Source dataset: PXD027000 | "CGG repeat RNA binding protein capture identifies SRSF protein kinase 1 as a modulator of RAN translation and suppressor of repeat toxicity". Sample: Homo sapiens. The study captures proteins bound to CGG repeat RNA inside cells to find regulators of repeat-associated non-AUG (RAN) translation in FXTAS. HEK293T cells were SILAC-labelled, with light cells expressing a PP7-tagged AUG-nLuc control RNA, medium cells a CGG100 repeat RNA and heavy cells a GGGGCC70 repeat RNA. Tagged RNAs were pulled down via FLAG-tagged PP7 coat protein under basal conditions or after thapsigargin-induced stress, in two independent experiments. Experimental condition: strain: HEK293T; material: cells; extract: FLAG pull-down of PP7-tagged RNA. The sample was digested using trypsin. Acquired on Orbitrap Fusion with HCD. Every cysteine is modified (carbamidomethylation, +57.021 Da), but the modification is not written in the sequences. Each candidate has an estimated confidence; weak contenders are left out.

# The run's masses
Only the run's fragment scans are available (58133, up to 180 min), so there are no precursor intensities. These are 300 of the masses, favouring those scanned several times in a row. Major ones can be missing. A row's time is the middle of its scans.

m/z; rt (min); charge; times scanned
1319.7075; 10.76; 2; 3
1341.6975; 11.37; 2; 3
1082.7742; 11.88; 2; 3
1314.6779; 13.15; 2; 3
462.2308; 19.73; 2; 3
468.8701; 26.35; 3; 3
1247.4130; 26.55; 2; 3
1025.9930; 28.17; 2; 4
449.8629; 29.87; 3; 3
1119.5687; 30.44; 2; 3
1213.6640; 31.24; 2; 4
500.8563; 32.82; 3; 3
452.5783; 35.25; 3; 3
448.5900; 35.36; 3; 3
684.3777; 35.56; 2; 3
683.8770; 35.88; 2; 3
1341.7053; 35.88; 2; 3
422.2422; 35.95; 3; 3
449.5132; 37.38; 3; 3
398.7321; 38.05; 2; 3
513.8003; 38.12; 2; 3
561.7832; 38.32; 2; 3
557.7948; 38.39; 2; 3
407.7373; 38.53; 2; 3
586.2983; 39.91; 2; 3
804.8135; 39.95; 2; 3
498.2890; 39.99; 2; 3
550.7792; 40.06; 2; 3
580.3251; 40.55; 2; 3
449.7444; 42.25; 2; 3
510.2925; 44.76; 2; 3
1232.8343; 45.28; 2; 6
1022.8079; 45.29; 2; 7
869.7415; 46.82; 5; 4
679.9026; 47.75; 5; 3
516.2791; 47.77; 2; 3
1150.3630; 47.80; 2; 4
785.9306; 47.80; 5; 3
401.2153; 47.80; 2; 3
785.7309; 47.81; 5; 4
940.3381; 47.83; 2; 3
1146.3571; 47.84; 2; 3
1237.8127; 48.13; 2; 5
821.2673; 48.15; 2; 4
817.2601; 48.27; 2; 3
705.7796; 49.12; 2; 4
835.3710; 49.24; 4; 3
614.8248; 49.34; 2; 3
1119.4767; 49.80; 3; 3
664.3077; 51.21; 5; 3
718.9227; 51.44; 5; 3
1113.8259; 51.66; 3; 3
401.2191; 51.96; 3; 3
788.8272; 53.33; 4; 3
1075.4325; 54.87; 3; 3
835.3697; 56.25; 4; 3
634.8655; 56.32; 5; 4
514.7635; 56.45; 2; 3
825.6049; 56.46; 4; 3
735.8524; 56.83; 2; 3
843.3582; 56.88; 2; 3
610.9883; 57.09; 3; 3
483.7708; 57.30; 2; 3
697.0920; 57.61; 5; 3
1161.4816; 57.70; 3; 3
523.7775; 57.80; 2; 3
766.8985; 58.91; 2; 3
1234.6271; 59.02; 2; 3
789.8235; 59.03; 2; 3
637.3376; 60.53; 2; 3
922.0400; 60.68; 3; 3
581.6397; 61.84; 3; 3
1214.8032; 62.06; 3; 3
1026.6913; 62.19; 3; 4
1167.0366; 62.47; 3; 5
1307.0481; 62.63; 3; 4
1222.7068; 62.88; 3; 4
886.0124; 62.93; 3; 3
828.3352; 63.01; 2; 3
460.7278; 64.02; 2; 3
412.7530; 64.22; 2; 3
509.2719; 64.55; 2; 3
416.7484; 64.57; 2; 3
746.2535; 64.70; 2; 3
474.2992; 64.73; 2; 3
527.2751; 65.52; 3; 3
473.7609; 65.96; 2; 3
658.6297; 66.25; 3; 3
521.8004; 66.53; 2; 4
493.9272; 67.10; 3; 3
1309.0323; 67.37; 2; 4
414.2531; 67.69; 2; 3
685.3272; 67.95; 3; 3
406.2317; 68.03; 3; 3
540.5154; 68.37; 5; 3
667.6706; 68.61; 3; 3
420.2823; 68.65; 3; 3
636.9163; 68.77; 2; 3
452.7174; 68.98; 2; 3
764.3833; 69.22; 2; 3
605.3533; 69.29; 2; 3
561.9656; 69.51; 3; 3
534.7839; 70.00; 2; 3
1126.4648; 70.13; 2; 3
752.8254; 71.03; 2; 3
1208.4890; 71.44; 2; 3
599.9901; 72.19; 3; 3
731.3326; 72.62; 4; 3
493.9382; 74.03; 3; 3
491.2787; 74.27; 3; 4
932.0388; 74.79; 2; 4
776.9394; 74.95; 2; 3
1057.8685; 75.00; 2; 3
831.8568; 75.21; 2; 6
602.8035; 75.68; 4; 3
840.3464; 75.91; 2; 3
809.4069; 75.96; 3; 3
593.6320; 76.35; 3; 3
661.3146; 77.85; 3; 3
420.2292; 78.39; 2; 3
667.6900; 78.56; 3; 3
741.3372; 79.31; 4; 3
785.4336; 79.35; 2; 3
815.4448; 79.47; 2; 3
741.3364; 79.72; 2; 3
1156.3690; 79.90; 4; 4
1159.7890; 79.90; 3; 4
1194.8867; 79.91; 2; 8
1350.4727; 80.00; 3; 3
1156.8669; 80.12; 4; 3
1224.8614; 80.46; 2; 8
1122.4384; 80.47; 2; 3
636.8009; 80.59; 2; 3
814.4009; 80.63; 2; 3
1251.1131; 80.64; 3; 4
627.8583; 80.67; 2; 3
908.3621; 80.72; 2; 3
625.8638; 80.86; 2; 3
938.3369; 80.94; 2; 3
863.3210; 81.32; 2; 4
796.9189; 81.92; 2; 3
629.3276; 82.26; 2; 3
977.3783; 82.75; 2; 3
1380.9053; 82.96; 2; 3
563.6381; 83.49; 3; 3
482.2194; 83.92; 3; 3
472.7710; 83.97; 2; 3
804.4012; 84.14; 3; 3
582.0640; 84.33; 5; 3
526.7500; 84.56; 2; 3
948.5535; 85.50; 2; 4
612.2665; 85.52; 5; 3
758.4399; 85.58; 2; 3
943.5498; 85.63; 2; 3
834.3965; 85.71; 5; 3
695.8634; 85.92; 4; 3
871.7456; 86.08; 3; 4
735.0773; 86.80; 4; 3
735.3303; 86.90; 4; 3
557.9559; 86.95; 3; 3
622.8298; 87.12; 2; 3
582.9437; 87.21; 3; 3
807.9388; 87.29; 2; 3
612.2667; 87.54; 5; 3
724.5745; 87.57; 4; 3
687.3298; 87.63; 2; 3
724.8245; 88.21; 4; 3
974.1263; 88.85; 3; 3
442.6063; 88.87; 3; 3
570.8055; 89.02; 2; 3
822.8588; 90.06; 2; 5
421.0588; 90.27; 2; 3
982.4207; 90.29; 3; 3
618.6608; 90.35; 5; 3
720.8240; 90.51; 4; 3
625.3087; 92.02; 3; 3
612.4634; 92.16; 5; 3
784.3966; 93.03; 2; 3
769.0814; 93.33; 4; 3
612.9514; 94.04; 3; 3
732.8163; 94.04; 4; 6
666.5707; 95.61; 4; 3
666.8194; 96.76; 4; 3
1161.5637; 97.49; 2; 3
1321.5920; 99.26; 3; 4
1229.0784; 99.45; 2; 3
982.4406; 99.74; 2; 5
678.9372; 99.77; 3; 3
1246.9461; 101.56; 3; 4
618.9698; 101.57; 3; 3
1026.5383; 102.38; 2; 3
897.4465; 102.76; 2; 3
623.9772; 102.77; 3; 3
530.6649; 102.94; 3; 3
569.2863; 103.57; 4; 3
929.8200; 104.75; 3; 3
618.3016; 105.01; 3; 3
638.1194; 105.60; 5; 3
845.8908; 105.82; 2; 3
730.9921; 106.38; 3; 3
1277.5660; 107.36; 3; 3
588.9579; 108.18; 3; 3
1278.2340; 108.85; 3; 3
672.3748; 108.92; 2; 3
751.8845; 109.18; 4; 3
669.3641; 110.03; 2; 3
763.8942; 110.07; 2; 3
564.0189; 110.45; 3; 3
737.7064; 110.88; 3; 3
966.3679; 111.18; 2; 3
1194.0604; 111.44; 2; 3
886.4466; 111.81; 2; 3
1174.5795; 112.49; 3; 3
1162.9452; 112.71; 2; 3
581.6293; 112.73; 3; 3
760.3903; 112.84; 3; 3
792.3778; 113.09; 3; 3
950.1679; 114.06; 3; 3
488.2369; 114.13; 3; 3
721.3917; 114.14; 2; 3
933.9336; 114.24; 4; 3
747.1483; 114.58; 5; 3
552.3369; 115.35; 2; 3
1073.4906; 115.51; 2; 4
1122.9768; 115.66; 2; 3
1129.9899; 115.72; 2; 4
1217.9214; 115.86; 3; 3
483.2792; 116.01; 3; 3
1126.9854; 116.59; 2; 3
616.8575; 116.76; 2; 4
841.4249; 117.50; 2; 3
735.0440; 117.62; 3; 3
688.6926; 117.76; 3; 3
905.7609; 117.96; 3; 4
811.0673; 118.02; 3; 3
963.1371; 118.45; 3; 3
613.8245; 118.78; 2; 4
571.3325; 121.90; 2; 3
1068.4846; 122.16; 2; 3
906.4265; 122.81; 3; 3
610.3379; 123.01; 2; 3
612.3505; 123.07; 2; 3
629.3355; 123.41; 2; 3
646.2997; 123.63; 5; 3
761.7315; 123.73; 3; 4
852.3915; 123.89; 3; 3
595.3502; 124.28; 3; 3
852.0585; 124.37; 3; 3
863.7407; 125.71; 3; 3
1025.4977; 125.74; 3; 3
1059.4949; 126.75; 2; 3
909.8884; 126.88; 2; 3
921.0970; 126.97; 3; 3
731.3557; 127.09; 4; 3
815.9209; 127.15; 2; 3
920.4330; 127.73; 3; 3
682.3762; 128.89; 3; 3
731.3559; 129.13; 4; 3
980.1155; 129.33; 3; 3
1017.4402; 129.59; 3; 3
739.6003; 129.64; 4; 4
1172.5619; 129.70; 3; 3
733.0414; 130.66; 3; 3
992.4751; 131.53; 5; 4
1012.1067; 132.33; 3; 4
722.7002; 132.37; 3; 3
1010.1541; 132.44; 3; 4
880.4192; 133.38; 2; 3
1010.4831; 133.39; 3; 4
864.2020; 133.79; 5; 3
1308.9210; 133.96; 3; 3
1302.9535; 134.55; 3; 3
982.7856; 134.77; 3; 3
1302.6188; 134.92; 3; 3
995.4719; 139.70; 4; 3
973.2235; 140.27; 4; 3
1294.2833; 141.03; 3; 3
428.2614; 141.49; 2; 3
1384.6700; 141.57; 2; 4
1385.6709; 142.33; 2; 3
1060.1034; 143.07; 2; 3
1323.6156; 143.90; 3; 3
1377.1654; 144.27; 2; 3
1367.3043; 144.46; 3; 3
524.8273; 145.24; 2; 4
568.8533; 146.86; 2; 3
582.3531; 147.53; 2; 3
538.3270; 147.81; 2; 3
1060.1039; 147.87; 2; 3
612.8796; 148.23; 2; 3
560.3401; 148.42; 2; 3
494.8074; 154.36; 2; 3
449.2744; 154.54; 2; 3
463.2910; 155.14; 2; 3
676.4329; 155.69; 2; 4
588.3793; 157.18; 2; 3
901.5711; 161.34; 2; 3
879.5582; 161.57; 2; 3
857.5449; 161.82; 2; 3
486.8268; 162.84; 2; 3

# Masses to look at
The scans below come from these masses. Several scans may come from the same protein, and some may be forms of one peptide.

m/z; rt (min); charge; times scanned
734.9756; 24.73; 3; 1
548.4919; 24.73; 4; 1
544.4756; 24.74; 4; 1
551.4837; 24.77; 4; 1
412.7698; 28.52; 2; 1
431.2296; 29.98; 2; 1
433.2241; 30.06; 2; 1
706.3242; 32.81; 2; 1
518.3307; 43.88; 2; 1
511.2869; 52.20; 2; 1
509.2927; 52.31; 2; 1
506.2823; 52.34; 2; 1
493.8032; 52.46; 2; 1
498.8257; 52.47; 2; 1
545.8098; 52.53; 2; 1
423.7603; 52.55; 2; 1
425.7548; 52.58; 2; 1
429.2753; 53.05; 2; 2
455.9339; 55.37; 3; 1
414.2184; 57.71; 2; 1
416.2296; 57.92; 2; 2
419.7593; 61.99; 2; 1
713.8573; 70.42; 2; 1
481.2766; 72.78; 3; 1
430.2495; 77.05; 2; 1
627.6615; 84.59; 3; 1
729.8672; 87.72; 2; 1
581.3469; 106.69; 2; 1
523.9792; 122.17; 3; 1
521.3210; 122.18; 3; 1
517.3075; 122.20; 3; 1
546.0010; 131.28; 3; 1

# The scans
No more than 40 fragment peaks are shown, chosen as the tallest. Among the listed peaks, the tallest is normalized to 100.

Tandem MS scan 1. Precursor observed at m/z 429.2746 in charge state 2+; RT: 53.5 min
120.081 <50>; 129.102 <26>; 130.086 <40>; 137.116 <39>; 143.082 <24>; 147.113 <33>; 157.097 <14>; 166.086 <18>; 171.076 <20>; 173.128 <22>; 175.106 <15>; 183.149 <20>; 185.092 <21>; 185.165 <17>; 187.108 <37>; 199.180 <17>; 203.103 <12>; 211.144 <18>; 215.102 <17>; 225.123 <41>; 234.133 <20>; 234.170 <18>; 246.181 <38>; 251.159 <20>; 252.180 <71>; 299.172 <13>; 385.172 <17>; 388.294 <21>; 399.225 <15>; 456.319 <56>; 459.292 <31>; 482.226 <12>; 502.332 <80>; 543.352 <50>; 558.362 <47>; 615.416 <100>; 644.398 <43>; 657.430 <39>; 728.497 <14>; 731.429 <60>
ID: ELLNLKK
Assignment confidence: 0.90
Assigned peaks: {"y1-H2O": 129.102, "y1-NH3": 130.086, "y1": 147.113, "b2-H2O": 225.123, "y3": 388.294, "y4": 502.332, "y5": 615.416, "y6": 728.497}

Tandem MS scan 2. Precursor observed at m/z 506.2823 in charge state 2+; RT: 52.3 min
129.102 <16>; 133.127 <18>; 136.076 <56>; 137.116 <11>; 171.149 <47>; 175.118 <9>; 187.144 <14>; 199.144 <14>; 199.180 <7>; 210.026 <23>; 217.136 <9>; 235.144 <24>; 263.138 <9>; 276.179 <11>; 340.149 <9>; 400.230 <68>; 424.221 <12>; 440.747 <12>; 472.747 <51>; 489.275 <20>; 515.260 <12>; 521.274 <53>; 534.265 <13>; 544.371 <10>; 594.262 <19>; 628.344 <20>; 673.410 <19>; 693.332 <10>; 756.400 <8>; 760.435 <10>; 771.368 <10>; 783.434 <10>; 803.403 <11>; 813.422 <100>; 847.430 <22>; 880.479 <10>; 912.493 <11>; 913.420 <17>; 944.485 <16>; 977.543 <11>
ID: VVGQLDPQR
Assignment confidence: 0.99
Assigned peaks: {"a2": 171.149, "y1": 175.118, "b2": 199.144, "y3": 400.230, "y4": 515.260, "y5": 628.344, "y6": 756.400, "y7": 813.422, "y8": 912.493}

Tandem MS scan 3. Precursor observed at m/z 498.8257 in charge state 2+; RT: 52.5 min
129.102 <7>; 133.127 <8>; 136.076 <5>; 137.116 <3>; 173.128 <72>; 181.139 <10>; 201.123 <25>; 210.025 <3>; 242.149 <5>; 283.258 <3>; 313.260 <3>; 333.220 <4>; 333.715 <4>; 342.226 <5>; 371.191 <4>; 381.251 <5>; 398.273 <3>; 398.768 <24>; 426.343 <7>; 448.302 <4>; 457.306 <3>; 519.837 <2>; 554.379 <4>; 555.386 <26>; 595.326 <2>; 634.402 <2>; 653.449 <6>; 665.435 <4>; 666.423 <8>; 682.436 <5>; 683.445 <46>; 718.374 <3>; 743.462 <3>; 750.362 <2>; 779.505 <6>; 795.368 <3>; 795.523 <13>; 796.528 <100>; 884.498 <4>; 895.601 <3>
ID: TVLQEIK(+4)R(+6)
Assignment confidence: 0.99
Assigned peaks: {"a2": 173.128, "y1": 181.139, "b2": 201.123, "LQ internal": 242.149, "y2": 313.260, "y5-H2O(2+)": 333.220, "y5-NH3(2+)": 333.715, "y5(2+)": 342.226, "LQE internal": 371.191, "y6(2+)": 398.768, "y3": 426.343, "y7(2+)": 448.302, "y4": 555.386, "y5-H2O": 665.435, "y5-NH3": 666.423, "y5": 683.445, "y6-NH3": 779.505, "y6": 796.528, "y7": 895.601}

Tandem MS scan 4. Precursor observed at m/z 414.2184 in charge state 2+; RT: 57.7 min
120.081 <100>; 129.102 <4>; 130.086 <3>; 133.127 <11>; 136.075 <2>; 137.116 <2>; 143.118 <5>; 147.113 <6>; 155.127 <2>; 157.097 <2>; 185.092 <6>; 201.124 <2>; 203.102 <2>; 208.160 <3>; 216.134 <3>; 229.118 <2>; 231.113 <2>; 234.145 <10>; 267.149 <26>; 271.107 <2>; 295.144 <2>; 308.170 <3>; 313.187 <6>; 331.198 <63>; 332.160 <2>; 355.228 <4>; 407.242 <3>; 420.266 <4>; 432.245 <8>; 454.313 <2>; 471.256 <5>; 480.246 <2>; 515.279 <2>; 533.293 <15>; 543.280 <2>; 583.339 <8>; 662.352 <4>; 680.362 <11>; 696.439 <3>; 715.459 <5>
ID: FFTTPSK
Assignment confidence: 0.99
Assigned peaks: {"Imm-F": 120.081, "y1-H2O": 129.102, "y1-NH3": 130.086, "y1": 147.113, "PS-CO internal": 157.097, "PS internal": 185.092, "TT internal": 203.102, "y2-H2O": 216.134, "y2": 234.145, "y5(2+)": 267.149, "b2": 295.144, "y3-H2O": 313.187, "y3": 331.198, "y4": 432.245, "y5-H2O": 515.279, "y5": 533.293, "y6-H2O": 662.352, "y6": 680.362}

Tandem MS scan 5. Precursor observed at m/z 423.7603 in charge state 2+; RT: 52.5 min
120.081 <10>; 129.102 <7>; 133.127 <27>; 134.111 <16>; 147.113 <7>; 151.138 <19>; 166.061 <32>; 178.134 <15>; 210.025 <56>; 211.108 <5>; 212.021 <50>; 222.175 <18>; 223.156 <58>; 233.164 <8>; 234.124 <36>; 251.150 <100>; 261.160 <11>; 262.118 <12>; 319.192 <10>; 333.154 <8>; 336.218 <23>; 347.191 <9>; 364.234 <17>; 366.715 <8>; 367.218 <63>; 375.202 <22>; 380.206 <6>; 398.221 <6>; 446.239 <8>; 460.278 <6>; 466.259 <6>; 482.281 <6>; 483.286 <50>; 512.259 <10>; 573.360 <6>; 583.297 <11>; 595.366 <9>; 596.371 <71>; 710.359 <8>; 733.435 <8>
ID: LHIFNAK(+4)
Assignment confidence: 0.99
Assigned peaks: {"Imm-F": 120.081, "y1-H2O": 133.127, "y1-NH3": 134.111, "y1": 151.138, "y2": 222.175, "a2": 223.156, "IF-CO internal": 233.164, "FN-CO internal": 234.124, "b2": 251.150, "IF internal": 261.160, "FN internal": 262.118, "y3-NH3": 319.192, "FNA internal": 333.154, "y3": 336.218, "b3": 364.234, "y6(2+)": 367.218, "IFN internal": 375.202, "HIF internal": 398.221, "IFNA internal": 446.239, "y4-NH3": 466.259, "y4": 483.286, "HIFN internal": 512.259, "y5": 596.371, "y6": 733.435}

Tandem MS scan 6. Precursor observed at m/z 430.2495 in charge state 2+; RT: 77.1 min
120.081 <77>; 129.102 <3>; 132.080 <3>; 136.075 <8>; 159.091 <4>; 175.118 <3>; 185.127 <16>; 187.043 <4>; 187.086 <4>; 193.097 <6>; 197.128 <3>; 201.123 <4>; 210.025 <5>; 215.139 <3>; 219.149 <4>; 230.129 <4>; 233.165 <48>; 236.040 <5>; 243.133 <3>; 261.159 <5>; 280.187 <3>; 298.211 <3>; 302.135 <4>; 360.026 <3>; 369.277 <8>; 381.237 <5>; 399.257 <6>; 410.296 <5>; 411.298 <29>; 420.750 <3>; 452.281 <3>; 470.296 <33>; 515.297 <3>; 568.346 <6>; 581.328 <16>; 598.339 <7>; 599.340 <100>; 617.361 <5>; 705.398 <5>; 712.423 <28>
ID: FLEATLR(+10)
Assignment confidence: 0.99
Assigned peaks: {"Imm-F": 120.081, "y1": 185.127, "TL-H2O internal": 197.128, "TL internal": 215.139, "a2": 233.165, "LE internal": 243.133, "b2": 261.159, "y2": 298.211, "EAT internal": 302.135, "y3": 399.257, "y4-H2O": 452.281, "y4": 470.296, "y5-H2O": 581.328, "y5": 599.340, "y6": 712.423}

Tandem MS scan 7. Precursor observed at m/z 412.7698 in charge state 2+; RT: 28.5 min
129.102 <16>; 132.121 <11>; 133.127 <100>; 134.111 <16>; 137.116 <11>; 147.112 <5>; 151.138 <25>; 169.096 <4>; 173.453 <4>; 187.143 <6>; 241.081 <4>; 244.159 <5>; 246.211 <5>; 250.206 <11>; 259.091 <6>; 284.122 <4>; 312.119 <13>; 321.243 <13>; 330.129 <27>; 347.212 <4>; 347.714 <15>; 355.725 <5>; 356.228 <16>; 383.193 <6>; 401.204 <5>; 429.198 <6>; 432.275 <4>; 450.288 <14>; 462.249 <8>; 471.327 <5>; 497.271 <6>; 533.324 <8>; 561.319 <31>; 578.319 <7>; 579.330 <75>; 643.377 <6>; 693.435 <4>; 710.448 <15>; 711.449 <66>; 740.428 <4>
ID: IK(+4)EEAVK(+4)
Assignment confidence: 0.99
Assigned peaks: {"y1-H2O": 133.127, "y1-NH3": 134.111, "y1": 151.138, "EE-H2O internal": 241.081, "b2": 246.211, "y2": 250.206, "EE internal": 259.091, "EEA-H2O internal": 312.119, "y3": 321.243, "EEA internal": 330.129, "y6-NH3(2+)": 347.714, "y6(2+)": 356.228, "EEAV internal": 429.198, "y4-H2O": 432.275, "y4": 450.288, "K(+4)EEA internal": 462.249, "y5-H2O": 561.319, "y5": 579.330, "y6-H2O": 693.435, "y6": 711.449}

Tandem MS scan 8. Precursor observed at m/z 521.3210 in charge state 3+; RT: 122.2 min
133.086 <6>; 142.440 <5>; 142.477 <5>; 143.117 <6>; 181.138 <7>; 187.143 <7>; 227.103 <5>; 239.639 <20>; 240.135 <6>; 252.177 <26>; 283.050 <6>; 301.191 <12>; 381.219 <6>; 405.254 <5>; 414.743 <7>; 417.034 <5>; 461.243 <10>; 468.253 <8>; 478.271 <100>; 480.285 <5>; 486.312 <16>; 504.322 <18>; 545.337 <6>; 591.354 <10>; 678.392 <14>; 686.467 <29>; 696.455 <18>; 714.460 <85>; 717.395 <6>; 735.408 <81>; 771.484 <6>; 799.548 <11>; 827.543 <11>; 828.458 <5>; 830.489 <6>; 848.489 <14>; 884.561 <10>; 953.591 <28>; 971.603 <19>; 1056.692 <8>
ID: ELR(+6)VPLIGSLPEAR(+6)
Assignment confidence: 0.99
Assigned peaks: {"y1": 181.138, "PE internal": 227.103, "y4(2+)": 239.639, "y2": 252.177, "b5(2+)": 301.191, "y3": 381.219, "b3": 405.254, "y4-NH3": 461.243, "y4": 478.271, "b4": 504.322, "y5": 591.354, "y6": 678.392, "a6": 686.467, "b6-H2O": 696.455, "b6": 714.460, "y7-H2O": 717.395, "y7": 735.408, "a7": 799.548, "b7": 827.543, "y8-H2O": 830.489, "y8": 848.489, "b8": 884.561, "b9-H2O": 953.591, "b9": 971.603}

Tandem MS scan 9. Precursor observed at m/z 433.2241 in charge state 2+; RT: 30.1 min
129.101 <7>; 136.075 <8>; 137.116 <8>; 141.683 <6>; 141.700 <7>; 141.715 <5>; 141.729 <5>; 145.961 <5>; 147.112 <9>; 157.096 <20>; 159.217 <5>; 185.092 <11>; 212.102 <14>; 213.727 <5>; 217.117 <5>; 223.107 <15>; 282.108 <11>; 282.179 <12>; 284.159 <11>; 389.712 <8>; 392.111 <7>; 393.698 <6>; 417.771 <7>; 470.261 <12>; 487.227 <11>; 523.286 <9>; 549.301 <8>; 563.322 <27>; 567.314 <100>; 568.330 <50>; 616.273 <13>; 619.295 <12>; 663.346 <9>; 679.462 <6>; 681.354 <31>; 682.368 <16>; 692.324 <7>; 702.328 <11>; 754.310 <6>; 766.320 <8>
ID: SPNPSTPR(+10)
Assignment confidence: 0.99
Assigned peaks: {"a2": 157.096, "b2": 185.092, "PN internal": 212.102, "b3-NH3": 282.108, "y2": 282.179, "y5(2+)": 284.159, "y7(2+)": 389.712, "y4": 470.261, "y5-H2O": 549.301, "y5": 567.314, "y6-H2O": 663.346, "y6": 681.354}

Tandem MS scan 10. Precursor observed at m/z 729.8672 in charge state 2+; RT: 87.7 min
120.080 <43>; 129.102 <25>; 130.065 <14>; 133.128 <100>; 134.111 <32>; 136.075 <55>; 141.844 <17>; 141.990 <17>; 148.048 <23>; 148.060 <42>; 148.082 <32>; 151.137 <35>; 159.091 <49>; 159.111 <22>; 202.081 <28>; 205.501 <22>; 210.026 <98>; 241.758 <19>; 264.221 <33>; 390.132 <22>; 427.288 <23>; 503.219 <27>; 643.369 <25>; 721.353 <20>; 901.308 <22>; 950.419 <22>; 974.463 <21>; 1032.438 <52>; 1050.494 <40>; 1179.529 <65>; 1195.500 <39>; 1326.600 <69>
ID: K(+4)FEDEYSEYLK(+4)
Assignment confidence: 0.99
Assigned peaks: {"Imm-F": 120.080, "y1-H2O": 133.128, "y1-NH3": 134.111, "Imm-Y": 136.075, "y1": 151.137, "y2": 264.221, "y3": 427.288, "y5": 643.369, "p-NH3(2+)": 721.353, "b8": 1032.438, "y8": 1050.494, "y9": 1179.529, "b9": 1195.500, "y10": 1326.600}

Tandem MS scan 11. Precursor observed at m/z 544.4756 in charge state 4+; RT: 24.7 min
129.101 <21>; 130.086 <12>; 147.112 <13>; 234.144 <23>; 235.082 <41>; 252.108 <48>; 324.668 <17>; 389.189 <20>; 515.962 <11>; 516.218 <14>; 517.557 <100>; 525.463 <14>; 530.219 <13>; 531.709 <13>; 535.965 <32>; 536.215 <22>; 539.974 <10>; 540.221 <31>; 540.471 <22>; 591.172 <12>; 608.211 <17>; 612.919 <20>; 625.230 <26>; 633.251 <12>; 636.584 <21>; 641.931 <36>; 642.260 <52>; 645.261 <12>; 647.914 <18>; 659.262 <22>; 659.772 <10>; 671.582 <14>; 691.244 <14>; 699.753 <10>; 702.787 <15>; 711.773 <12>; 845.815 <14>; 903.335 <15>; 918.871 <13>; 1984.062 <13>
ID: NHSGNDERDEEDEERESK
Assignment confidence: 0.99
Assigned peaks: {"y1-H2O": 129.101, "y1-NH3": 130.086, "y1": 147.112, "y2": 234.144, "b2-NH3": 235.082, "b2": 252.108, "y5(2+)": 324.668, "y6(2+)": 389.189, "y17(4+)": 515.962, "y12(3+)": 517.557, "ERDE internal": 530.219, "p-H2O(4+)": 539.974, "p-NH3(4+)": 540.221, "p-NH3(4+)+i": 540.471, "b6-NH3": 608.211, "y15(3+)": 612.919, "b6": 625.230, "y10(2+)": 633.251, "y16(3+)": 641.931, "y16(3+)+i": 642.260, "b16(3+)": 647.914, "b12-NH3(2+)": 691.244, "b12(2+)": 699.753, "y11-NH3(2+)": 702.787, "y15(2+)": 918.871}

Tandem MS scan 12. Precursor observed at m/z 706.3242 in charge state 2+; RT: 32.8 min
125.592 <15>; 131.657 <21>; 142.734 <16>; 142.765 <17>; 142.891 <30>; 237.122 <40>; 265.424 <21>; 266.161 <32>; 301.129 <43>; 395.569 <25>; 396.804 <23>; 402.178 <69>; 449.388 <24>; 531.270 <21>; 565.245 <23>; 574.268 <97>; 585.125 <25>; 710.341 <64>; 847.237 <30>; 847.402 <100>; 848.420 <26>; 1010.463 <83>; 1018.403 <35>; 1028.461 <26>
ID: TYHYHCGVQDK(+4)
Assignment confidence: 0.99
Assigned peaks: {"a2": 237.122, "y2": 266.161, "YH internal": 301.129, "b3": 402.178, "b4": 565.245, "y9(2+)": 574.268, "y6": 710.341, "y7": 847.402, "y8": 1010.463, "b8": 1018.403}

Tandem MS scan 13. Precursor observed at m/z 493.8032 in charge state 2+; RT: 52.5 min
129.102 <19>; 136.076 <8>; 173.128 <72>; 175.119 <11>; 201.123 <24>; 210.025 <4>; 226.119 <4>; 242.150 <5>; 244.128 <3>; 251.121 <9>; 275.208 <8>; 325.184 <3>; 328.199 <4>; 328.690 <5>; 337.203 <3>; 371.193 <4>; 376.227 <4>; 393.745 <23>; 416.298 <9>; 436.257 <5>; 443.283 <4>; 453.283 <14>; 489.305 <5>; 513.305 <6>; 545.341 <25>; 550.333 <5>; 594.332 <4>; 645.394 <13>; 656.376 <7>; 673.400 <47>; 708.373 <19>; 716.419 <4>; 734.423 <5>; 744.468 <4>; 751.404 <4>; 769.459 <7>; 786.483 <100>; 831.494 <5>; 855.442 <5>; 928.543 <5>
Relative to scan 3, the neutral mass is about 10.04 Da lighter. Recurring here: that scan's b2. Shifted by that mass, divided by the ion's charge: scan 3's y3 to 416.298, y4 to 545.341, y5 to 673.400, y5(2+) to 337.203, y6 to 786.483.
ID: TVLQEIKR
Assignment confidence: 0.99
Assigned peaks: {"a2": 173.128, "y1": 175.119, "b2": 201.123, "LQ internal": 242.150, "y5-H2O(2+)": 328.199, "y5-NH3(2+)": 328.690, "y5(2+)": 337.203, "LQE internal": 371.193, "y6(2+)": 393.745, "y3": 416.298, "y7(2+)": 443.283, "y4": 545.341, "y5-NH3": 656.376, "y5": 673.400, "y6-NH3": 769.459, "y6": 786.483}
Likely interfering peptide: KNPLPPSVGVVDKK (3+), giving y2 275.208, b4 453.283, y4 489.305, b5 550.333, y6 645.394, b7 734.423, y8 831.494, y9 928.543

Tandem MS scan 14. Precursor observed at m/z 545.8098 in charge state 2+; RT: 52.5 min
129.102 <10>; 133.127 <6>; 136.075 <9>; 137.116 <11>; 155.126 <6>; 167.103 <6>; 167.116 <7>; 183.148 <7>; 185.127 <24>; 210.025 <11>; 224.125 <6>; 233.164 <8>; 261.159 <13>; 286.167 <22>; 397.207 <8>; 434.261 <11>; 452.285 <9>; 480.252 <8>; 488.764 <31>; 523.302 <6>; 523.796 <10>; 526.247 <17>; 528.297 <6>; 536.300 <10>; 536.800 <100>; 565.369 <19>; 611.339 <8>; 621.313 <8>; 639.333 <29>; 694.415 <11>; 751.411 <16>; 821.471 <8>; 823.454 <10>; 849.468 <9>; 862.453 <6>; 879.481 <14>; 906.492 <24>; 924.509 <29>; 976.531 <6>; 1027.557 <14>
ID: R(+10)TEELPLGR(+10)
Assignment confidence: 0.99
Assigned peaks: {"y1-H2O": 167.116, "y1": 185.127, "b3": 397.207, "y4": 452.285, "b4": 526.247, "p-H2O(2+)": 536.800, "y5": 565.369, "a5": 611.339, "b5": 639.333, "y6": 694.415, "a7": 821.471, "y7": 823.454, "b7": 849.468, "b8": 906.492, "y8": 924.509}

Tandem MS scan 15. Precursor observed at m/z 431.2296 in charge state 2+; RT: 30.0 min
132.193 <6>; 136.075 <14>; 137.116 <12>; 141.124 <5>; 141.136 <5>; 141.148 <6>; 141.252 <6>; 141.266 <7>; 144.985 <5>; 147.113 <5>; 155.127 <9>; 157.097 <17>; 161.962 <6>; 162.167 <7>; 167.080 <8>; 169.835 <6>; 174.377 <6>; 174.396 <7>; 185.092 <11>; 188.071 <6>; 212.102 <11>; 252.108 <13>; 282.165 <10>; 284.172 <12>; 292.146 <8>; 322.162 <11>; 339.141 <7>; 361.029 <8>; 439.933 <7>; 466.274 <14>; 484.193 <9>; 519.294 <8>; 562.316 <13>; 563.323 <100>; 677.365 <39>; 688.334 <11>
Compared with scan 9, this peptide measures about 3.99 Da lighter. Shared peaks include scan 9's b2. Moved by the same mass, divided by the ion's charge: that scan's y4 to 466.274, y5 to 563.323, y5(2+) to 282.165, y6 to 677.365.
ID: SPNPSTPR(+6)
Assignment confidence: 0.50
Assigned peaks: {"a2": 157.097, "b2-H2O": 167.080, "b2": 185.092, "PN internal": 212.102, "y5(2+)": 282.165, "y4": 466.274, "y5": 563.323, "y6": 677.365}

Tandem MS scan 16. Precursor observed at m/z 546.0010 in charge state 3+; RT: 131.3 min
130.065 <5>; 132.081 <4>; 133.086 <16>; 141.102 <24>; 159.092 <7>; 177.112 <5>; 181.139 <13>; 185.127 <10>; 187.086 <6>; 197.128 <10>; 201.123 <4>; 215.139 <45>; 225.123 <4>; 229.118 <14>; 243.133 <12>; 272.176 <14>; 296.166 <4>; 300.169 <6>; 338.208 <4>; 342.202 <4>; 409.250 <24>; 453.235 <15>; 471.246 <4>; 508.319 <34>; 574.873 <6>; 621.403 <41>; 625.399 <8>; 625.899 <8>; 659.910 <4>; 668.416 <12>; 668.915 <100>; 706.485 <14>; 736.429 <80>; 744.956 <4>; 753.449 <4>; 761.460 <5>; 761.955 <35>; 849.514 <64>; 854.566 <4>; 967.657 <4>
ID: LWSTYLR(+10)PLLVVR(+10)
Assignment confidence: 0.99
Assigned peaks: {"Imm-W": 159.092, "y1": 185.127, "a2": 272.176, "b2": 300.169, "y9(2+)": 574.873, "y10(2+)": 625.399, "y10(2+)+i": 625.899, "y11-H2O(2+)": 659.910, "y11(2+)": 668.915, "y6": 706.485, "y12(2+)": 761.955}

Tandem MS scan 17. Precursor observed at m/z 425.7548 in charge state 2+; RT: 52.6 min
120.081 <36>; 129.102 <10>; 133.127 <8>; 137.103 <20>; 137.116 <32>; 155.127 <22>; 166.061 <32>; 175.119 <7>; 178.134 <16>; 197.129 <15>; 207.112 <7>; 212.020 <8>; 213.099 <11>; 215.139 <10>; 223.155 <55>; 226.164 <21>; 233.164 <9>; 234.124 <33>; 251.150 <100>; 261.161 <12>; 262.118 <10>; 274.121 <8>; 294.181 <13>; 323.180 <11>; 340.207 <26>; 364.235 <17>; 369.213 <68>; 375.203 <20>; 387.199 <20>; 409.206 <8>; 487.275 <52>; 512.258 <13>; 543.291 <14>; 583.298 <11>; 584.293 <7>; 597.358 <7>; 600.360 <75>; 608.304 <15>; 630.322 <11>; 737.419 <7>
Compared with scan 5, this peptide measures about 3.99 Da heavier. The peaks in common include that scan's b2 and b3. Moved by the same mass: scan 5's y1 to 155.127, y2 to 226.164, y3 to 340.207, y4 to 487.275, y5 to 600.360.
ID: LHIFNAK(+8)
Assignment confidence: 0.99
Assigned peaks: {"Imm-F": 120.081, "y1-H2O": 137.116, "y1": 155.127, "a2": 223.155, "y2": 226.164, "IF-CO internal": 233.164, "FN-CO internal": 234.124, "b2": 251.150, "IF internal": 261.161, "FN internal": 262.118, "y3-NH3": 323.180, "y3": 340.207, "b3": 364.235, "y6(2+)": 369.213, "IFN internal": 375.203, "y4": 487.275, "HIFN internal": 512.258, "y5": 600.360, "y6": 737.419}

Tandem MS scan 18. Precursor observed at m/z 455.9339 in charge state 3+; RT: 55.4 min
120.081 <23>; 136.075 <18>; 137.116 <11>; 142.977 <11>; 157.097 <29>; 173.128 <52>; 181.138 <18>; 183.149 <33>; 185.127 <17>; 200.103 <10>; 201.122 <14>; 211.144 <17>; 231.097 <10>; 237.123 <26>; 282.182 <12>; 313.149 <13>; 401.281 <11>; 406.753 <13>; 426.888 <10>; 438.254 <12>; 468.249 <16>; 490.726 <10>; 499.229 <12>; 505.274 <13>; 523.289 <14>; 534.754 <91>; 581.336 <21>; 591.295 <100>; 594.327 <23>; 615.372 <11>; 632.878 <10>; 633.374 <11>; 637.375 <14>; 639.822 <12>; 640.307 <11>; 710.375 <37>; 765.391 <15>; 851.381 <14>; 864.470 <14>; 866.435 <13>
ID: TYR(+6)PLNDVHIK(+4)
Assignment confidence: 0.45
Assigned peaks: {"Imm-Y": 136.075, "a2": 237.123, "y3": 401.281, "y5": 615.372, "y10(2+)": 632.878, "b5": 637.375, "b7": 866.435}

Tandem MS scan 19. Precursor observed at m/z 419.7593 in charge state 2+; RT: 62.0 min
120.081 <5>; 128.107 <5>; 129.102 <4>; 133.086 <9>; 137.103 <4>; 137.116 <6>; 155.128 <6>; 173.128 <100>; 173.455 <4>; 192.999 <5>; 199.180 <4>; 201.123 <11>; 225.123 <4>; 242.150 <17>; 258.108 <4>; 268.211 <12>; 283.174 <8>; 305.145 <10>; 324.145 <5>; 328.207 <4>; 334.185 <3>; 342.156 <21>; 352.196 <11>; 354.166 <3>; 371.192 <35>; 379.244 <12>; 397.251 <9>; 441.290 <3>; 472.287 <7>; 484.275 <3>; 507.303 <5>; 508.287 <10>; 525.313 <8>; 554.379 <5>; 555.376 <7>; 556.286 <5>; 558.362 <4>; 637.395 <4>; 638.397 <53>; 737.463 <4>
Compared with scan 13, this peptide measures about 148.09 Da lighter. Shared peaks include scan 13's b2. Shifted by that mass: that scan's y3 to 268.211 (y2 here), y4 to 397.251 (y3 here), y5 to 525.313 (y4 here), y6 to 638.397 (y5 here).
ID: TVLQEIK(+8)
Assignment confidence: 0.99
Assigned peaks: {"y1-H2O": 137.116, "y1": 155.128, "a2": 173.128, "b2": 201.123, "LQ internal": 242.150, "QE internal": 258.108, "y2": 268.211, "LQE internal": 371.192, "y3-H2O": 379.244, "y3": 397.251, "LQEI internal": 484.275, "y4-H2O": 507.303, "y4-NH3": 508.287, "y4": 525.313, "y5": 638.397, "y6": 737.463}

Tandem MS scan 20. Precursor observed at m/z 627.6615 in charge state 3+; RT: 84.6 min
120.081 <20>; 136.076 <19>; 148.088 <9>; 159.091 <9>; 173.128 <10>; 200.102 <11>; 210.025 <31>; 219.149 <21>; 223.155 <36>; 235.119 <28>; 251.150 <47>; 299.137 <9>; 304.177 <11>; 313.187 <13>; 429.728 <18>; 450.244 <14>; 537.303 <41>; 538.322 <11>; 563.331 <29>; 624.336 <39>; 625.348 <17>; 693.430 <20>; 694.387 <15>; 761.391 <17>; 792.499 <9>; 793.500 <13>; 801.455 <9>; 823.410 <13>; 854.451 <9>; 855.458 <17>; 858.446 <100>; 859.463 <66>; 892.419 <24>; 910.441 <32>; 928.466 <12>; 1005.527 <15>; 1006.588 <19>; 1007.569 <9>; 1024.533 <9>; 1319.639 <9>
ID: HLAQLMESIPHSPGPTR(+10)
Assignment confidence: 0.95
Assigned peaks: {"AQ internal": 200.102, "a2": 223.155, "PH internal": 235.119, "b2": 251.150, "b3-H2O": 304.177, "LAQ internal": 313.187, "y8(2+)": 429.728, "b4": 450.244, "y5": 537.303, "b5": 563.331, "y6": 624.336, "y7": 761.391, "b7": 823.410, "y8": 858.446, "b8": 910.441, "b9-H2O": 1005.527}

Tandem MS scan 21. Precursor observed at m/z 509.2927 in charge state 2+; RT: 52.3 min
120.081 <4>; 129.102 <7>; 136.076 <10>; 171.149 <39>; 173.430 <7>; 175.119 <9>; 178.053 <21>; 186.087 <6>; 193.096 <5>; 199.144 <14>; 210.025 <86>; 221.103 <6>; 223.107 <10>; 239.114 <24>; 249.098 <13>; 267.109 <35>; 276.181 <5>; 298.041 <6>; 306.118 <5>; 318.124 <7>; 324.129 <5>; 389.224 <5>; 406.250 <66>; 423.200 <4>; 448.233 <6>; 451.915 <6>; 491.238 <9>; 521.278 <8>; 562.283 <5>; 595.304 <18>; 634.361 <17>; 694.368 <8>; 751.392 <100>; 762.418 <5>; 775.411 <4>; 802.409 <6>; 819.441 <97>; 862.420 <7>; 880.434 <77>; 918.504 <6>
Relative to scan 2, this peptide measures about 6.02 Da heavier. Recurring here: scan 2's b2. Shifted by that mass: that scan's y3 to 406.250, y4 to 521.278, y5 to 634.361, y6 to 762.418, y7 to 819.441.
ID: VVGQLDPQR(+6)
Assignment confidence: 0.99
Assigned peaks: {"a2": 171.149, "b2": 199.144, "y3-NH3": 389.224, "y3": 406.250, "y4": 521.278, "b6-NH3": 595.304, "y5": 634.361, "y6": 762.418, "y7-NH3": 802.409, "y7": 819.441, "y8": 918.504}

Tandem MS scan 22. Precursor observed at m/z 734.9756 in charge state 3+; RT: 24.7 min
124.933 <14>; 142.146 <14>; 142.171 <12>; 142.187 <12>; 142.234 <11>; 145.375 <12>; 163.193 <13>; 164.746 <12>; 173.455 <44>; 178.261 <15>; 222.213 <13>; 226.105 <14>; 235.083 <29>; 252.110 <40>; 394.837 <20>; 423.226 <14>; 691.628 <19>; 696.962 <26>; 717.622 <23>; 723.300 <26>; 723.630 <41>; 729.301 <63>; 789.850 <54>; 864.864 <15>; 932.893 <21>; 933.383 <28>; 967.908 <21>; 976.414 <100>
ID: NHSGNDER(+10)DEEDEER(+10)ESK(+8)
Assignment confidence: 0.60
Assigned peaks: {"b2-NH3": 235.083, "b2": 252.110, "y17(3+)": 696.962, "p-NH3(3+)": 729.301, "y12(2+)": 789.850, "y15(2+)": 932.893, "y16-NH3(2+)": 967.908, "y16(2+)": 976.414}

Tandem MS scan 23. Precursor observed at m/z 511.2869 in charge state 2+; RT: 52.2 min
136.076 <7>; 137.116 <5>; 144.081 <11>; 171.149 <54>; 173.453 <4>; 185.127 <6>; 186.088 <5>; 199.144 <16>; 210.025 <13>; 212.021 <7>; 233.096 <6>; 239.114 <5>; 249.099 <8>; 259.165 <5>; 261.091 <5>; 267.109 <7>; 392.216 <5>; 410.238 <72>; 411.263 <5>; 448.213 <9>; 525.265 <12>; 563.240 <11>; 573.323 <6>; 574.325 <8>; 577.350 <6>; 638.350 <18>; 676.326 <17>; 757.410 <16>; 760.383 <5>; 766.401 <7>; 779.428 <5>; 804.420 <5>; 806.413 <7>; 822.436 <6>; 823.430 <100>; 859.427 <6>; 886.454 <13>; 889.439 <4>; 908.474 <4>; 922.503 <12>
Compared with scan 2, the neutral mass is about 10.01 Da heavier. Recurring here: scan 2's b2. Moved by the same mass: scan 2's y1 to 185.127, y3 to 410.238, y4 to 525.265, y5 to 638.350, y6 to 766.401.
ID: VVGQLDPQR(+10)
Assignment confidence: 0.99
Assigned peaks: {"a2": 171.149, "y1": 185.127, "GQ internal": 186.088, "b2": 199.144, "y3": 410.238, "y4": 525.265, "y5": 638.350, "y6": 766.401, "y7": 823.430, "y8": 922.503}

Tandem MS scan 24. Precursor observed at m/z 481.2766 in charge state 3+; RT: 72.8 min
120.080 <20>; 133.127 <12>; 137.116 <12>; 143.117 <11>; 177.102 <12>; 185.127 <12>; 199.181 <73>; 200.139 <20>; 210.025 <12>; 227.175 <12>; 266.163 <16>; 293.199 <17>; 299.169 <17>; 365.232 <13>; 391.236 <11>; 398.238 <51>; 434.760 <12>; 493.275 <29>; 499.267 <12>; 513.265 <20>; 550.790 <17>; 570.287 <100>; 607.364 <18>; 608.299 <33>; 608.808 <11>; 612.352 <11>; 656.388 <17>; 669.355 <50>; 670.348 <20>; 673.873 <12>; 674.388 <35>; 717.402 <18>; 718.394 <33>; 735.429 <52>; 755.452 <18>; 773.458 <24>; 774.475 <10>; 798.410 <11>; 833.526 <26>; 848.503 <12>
ID: EK(+8)PPITVVGDVGGR(+10)
Assignment confidence: 0.99
Assigned peaks: {"y1": 185.127, "y3": 299.169, "y4": 398.238, "y5": 513.265, "y6": 570.287, "b6-H2O": 656.388, "y7": 669.355, "b7-H2O": 755.452, "b7": 773.458}

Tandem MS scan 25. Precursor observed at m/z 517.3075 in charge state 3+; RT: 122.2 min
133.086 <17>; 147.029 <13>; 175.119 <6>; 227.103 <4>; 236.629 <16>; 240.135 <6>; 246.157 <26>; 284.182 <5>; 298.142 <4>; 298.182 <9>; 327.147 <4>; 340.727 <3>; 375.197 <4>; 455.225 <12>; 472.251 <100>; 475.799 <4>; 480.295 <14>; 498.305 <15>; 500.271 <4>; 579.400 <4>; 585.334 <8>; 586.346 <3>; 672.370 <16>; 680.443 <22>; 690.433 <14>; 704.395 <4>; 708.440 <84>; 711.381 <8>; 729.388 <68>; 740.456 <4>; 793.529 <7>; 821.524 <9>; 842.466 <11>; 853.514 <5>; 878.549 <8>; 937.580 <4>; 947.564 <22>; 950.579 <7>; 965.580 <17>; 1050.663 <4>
ID: ELRVPLIGSLPEAR
Assignment confidence: 0.99
Assigned peaks: {"y1": 175.119, "PE internal": 227.103, "y4(2+)": 236.629, "y2": 246.157, "PEA internal": 298.142, "b5(2+)": 298.182, "y3": 375.197, "y4-NH3": 455.225, "y4": 472.251, "b4-H2O": 480.295, "b4": 498.305, "y5": 585.334, "y6": 672.370, "a6": 680.443, "b6-H2O": 690.433, "b6": 708.440, "y7-H2O": 711.381, "y7": 729.388, "a7": 793.529, "b7": 821.524, "y8": 842.466, "b8": 878.549, "a9": 937.580, "b9-H2O": 947.564, "b9": 965.580}

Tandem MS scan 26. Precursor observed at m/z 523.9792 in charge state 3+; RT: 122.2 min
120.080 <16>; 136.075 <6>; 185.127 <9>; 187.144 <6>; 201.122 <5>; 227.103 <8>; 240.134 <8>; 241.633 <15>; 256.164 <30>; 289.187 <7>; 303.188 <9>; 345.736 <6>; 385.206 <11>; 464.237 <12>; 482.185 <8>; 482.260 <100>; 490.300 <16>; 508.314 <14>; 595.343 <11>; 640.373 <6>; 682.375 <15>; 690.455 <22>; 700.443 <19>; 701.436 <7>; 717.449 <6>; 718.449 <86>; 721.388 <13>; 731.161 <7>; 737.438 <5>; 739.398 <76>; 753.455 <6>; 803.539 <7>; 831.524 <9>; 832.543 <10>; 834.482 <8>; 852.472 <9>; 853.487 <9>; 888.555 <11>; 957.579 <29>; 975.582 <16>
ID: ELR(+10)VPLIGSLPEAR(+10)
Assignment confidence: 0.99
Assigned peaks: {"y1": 185.127, "SL internal": 201.122, "PE internal": 227.103, "y4(2+)": 241.633, "y2": 256.164, "b5(2+)": 303.188, "y3": 385.206, "y4": 482.260, "b4-H2O": 490.300, "b4": 508.314, "y5": 595.343, "y6": 682.375, "a6": 690.455, "b6-H2O": 700.443, "b6": 718.449, "y7-H2O": 721.388, "y7": 739.398, "a7": 803.539, "b7": 831.524, "y8": 852.472, "b8": 888.555, "b9-H2O": 957.579, "b9": 975.582}

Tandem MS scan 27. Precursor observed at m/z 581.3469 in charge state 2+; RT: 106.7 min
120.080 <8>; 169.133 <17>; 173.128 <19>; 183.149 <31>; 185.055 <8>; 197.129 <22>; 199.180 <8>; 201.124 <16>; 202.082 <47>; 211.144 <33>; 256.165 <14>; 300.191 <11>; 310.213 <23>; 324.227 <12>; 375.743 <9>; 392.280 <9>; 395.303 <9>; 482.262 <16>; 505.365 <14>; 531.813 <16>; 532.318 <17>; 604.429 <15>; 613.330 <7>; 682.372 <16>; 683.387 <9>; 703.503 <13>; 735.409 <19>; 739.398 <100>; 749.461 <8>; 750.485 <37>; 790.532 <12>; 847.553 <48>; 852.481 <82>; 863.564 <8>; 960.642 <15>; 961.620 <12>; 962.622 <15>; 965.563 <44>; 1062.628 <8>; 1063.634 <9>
Relative to scan 26, this peptide measures about 408.24 Da lighter. Recurring here: scan 26's y2, y4, y6, y7 and y8. Moved by the same mass: scan 26's b6 to 310.213 (b3 here).
ID: VPLIGSLPEAR(+10)
Assignment confidence: 0.99
Assigned peaks: {"a2": 169.133, "SL-CO internal": 173.128, "PL-CO internal": 183.149, "b2": 197.129, "SL internal": 201.124, "PL internal": 211.144, "y2": 256.165, "b3": 310.213, "PLI internal": 324.227, "y4": 482.262, "y10(2+)": 531.813, "y10(2+)+i": 532.318, "y6": 682.372, "y7": 739.398, "y8": 852.481, "y9": 965.563, "y10": 1062.628, "y10+i": 1063.634}

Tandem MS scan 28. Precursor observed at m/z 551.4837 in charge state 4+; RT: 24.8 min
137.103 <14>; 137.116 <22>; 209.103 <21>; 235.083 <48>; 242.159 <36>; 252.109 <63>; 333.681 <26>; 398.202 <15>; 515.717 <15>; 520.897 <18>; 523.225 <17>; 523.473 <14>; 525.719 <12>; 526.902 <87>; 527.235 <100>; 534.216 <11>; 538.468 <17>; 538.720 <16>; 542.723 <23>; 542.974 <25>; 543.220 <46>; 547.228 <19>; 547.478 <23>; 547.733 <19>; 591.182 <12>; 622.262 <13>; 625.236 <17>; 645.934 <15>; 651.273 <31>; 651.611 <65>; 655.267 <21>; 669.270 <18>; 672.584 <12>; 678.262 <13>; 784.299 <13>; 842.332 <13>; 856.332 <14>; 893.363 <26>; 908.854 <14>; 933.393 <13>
Relative to scan 11, this peptide measures about 28.03 Da heavier. The peaks in common include that scan's b2 and b6. Shifted by that mass, divided by the ion's charge: that scan's y12(3+) to 526.902, y15(3+) to 622.262, y16(3+) to 651.273.
ID: NHSGNDER(+10)DEEDEER(+10)ESK(+8)
Assignment confidence: 0.55
Assigned peaks: {"y1-H2O": 137.116, "b2-NH3": 235.083, "y2": 242.159, "b2": 252.109, "y5(2+)": 333.681, "y6(2+)": 398.202, "y12(3+)": 526.902, "y12(3+)+i": 527.235, "p-NH3(4+)": 547.228, "p-NH3(4+)+i": 547.478, "p-NH3(4+)+2i": 547.733, "y15(3+)": 622.262, "b6": 625.236, "y16(3+)": 651.273, "y16(3+)+i": 651.611}

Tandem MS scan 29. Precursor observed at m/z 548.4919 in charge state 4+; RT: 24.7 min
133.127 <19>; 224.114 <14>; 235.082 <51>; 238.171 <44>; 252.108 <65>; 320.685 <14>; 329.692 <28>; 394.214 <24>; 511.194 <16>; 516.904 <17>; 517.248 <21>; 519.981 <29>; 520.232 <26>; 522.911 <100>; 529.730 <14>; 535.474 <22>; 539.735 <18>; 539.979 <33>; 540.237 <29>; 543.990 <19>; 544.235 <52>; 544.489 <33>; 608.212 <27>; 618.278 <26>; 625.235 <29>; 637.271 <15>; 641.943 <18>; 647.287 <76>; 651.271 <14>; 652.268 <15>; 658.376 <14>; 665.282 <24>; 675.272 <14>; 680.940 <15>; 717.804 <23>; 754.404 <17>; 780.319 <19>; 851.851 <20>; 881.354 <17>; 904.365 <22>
Compared with scan 11, the neutral mass is about 16.07 Da heavier. Shared peaks include that scan's b2 and b6. Moved by the same mass, divided by the ion's charge: that scan's y12(3+) to 522.911, y15(3+) to 618.278, y16(3+) to 647.287, y17(4+) to 519.981.
ID: NHSGNDER(+6)DEEDEER(+6)ESK(+4)
Assignment confidence: 0.65
Assigned peaks: {"y1-H2O": 133.127, "a2": 224.114, "b2-NH3": 235.082, "y2": 238.171, "b2": 252.108, "y5-H2O(2+)": 320.685, "y5(2+)": 329.692, "y6(2+)": 394.214, "y17(4+)": 519.981, "y17(4+)+i": 520.232, "y12(3+)": 522.911, "p-H2O(4+)": 543.990, "p-NH3(4+)": 544.235, "p-NH3(4+)+i": 544.489, "b6-NH3": 608.212, "y15(3+)": 618.278, "b6": 625.235, "y16(3+)": 647.287, "y5": 658.376, "b17(3+)": 680.940, "b15-NH3(2+)": 904.365}

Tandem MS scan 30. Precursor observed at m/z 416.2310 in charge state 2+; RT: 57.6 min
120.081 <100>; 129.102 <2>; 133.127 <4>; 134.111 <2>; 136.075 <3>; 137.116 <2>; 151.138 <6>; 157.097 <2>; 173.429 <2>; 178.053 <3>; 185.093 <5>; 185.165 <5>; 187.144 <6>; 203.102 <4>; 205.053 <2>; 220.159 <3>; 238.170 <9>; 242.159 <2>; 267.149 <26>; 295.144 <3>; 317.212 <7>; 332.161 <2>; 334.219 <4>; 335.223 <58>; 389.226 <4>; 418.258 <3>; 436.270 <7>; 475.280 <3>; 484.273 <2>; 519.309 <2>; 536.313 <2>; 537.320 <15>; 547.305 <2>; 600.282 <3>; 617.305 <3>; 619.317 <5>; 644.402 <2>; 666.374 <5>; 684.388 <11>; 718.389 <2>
Relative to scan 4, this peptide measures about 4.03 Da heavier. The peaks in common include scan 4's b2. Moved by the same mass: that scan's y1 to 151.138, y2 to 238.170, y3 to 335.223, y4 to 436.270, y5 to 537.320.
ID: FFTTPSK(+4)
Assignment confidence: 0.99
Assigned peaks: {"Imm-F": 120.081, "y1-H2O": 133.127, "y1-NH3": 134.111, "y1": 151.138, "PS-CO internal": 157.097, "PS internal": 185.093, "TT internal": 203.102, "y2-H2O": 220.159, "y2": 238.170, "a2": 267.149, "b2": 295.144, "y3-H2O": 317.212, "y3": 335.223, "y4-H2O": 418.258, "y4": 436.270, "y5-H2O": 519.309, "y5": 537.320, "y6-H2O": 666.374, "y6": 684.388}

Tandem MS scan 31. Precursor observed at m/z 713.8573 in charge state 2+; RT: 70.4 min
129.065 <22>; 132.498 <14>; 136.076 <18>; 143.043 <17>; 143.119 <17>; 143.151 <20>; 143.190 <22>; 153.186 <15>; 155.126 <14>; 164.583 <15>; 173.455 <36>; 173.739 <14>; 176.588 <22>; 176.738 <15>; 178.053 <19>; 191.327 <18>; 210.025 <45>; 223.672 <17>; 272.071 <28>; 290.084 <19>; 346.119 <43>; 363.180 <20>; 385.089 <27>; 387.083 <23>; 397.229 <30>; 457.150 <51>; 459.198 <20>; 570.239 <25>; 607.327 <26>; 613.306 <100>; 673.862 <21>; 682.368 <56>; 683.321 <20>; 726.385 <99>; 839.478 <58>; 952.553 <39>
ID: ECGQLLISENQK(+8)
Assignment confidence: 0.99
Assigned peaks: {"y1": 155.126, "b2-H2O": 272.071, "b2": 290.084, "CGQ internal": 346.119, "y3": 397.229, "b4-H2O": 457.150, "b5-H2O": 570.239, "y5": 613.306, "b6-H2O": 683.321, "y6": 726.385, "y7": 839.478, "y8": 952.553}

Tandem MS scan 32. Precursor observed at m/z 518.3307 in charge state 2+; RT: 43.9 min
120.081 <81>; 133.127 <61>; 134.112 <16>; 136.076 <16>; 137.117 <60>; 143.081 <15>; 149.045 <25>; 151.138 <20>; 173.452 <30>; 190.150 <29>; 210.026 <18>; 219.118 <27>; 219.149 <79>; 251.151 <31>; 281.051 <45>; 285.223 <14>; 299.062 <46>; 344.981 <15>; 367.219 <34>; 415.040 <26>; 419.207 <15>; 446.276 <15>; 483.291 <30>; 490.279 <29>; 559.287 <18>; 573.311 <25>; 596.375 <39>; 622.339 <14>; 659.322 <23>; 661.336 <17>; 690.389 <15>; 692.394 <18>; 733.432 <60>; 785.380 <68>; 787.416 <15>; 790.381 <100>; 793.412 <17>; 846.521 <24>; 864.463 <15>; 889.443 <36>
Relative to scan 5, the neutral mass is about 189.14 Da heavier. The peaks in common include scan 5's y1, y4, y5, y6 and y6(2+).
ID: GK(+4)LHIFNAK(+4)
Assignment confidence: 0.99
Assigned peaks: {"Imm-F": 120.081, "y1-H2O": 133.127, "y1-NH3": 134.112, "y1": 151.138, "b2": 190.150, "b3-H2O": 285.223, "y6(2+)": 367.219, "y4": 483.291, "y5": 596.375, "y6": 733.432, "y7": 846.521}

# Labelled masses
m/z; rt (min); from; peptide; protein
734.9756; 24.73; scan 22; NHSGNDER(+10)DEEDEER(+10)ESK(+8) (uncertain); PHF6, if the peptide is right
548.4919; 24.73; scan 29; NHSGNDER(+6)DEEDEER(+6)ESK(+4) (uncertain); PHF6, if the peptide is right
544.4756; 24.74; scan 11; NHSGNDERDEEDEERESK; PHF6
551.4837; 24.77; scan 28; NHSGNDER(+10)DEEDEER(+10)ESK(+8) (uncertain); PHF6, if the peptide is right
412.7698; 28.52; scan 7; IK(+4)EEAVK(+4); RSL1D1
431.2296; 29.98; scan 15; SPNPSTPR(+6) (uncertain); RSL1D1, if the peptide is right
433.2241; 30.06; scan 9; SPNPSTPR(+10); RSL1D1
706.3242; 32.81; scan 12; TYHYHCGVQDK(+4); PHF6
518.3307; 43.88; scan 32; GK(+4)LHIFNAK(+4); PHF6
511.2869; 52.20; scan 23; VVGQLDPQR(+10); QPCTL
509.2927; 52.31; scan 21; VVGQLDPQR(+6); QPCTL
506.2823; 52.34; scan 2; VVGQLDPQR; QPCTL
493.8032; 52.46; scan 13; TVLQEIKR; PHF6
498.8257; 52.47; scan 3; TVLQEIK(+4)R(+6); PHF6
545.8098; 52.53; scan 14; R(+10)TEELPLGR(+10); QPCTL
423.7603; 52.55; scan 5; LHIFNAK(+4); PHF6
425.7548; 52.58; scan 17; LHIFNAK(+8); PHF6
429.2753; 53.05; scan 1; ELLNLKK; LTV1 (or a close relative)
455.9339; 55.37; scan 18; TYR(+6)PLNDVHIK(+4) (only a guess); PPIL3, if the peptide is right
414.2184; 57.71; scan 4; FFTTPSK; RSL1D1
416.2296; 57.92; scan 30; FFTTPSK(+4); RSL1D1
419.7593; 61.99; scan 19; TVLQEIK(+8); PHF6 (or a close relative)
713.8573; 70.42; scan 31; ECGQLLISENQK(+8); PHF6
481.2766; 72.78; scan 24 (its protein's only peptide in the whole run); EK(+8)PPITVVGDVGGR(+10); PRPSAP1 (or a close relative) (rests on one peptide)
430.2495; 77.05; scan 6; FLEATLR(+10); QPCTL
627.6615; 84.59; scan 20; HLAQLMESIPHSPGPTR(+10); QPCTL
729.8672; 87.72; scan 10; K(+4)FEDEYSEYLK(+4); PPIL3
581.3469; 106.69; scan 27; VPLIGSLPEAR(+10); QPCTL
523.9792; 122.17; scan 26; ELR(+10)VPLIGSLPEAR(+10); QPCTL
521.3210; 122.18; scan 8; ELR(+6)VPLIGSLPEAR(+6); QPCTL
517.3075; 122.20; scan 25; ELRVPLIGSLPEAR; QPCTL
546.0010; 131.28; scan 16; LWSTYLR(+10)PLLVVR(+10); QPCTL

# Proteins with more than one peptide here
- Scans 2, 6, 8, 14, 16, 20, 21, 23, 25, 26 and 27: 7 peptides of Glutaminyl-peptide cyclotransferase-like protein (QPCTL, Q9NXS2). These scans cover residues 58-80, 84-105, 118-124 and 242-258 of its 382 residues.
- Scans 3, 5, 11, 12, 13, 17, 19, 31 and 32: 7 peptides of PHD finger protein 6 (PHF6, Q8IWS0). These scans cover residues 27-38, 226-234, 267-274, 300-310 and 328-345 of its 365 residues. 1 of the peptides could also come from a close relative. Scans 22, 28 and 29 may belong here too.
- Scans 4, 7, 9 and 30: 3 peptides of Ribosomal L1 domain-containing protein 1 (RSL1D1, O76021). These scans cover residues 396-403, 434-440 and 462-468 of its 490 residues. Scan 15 may belong here too.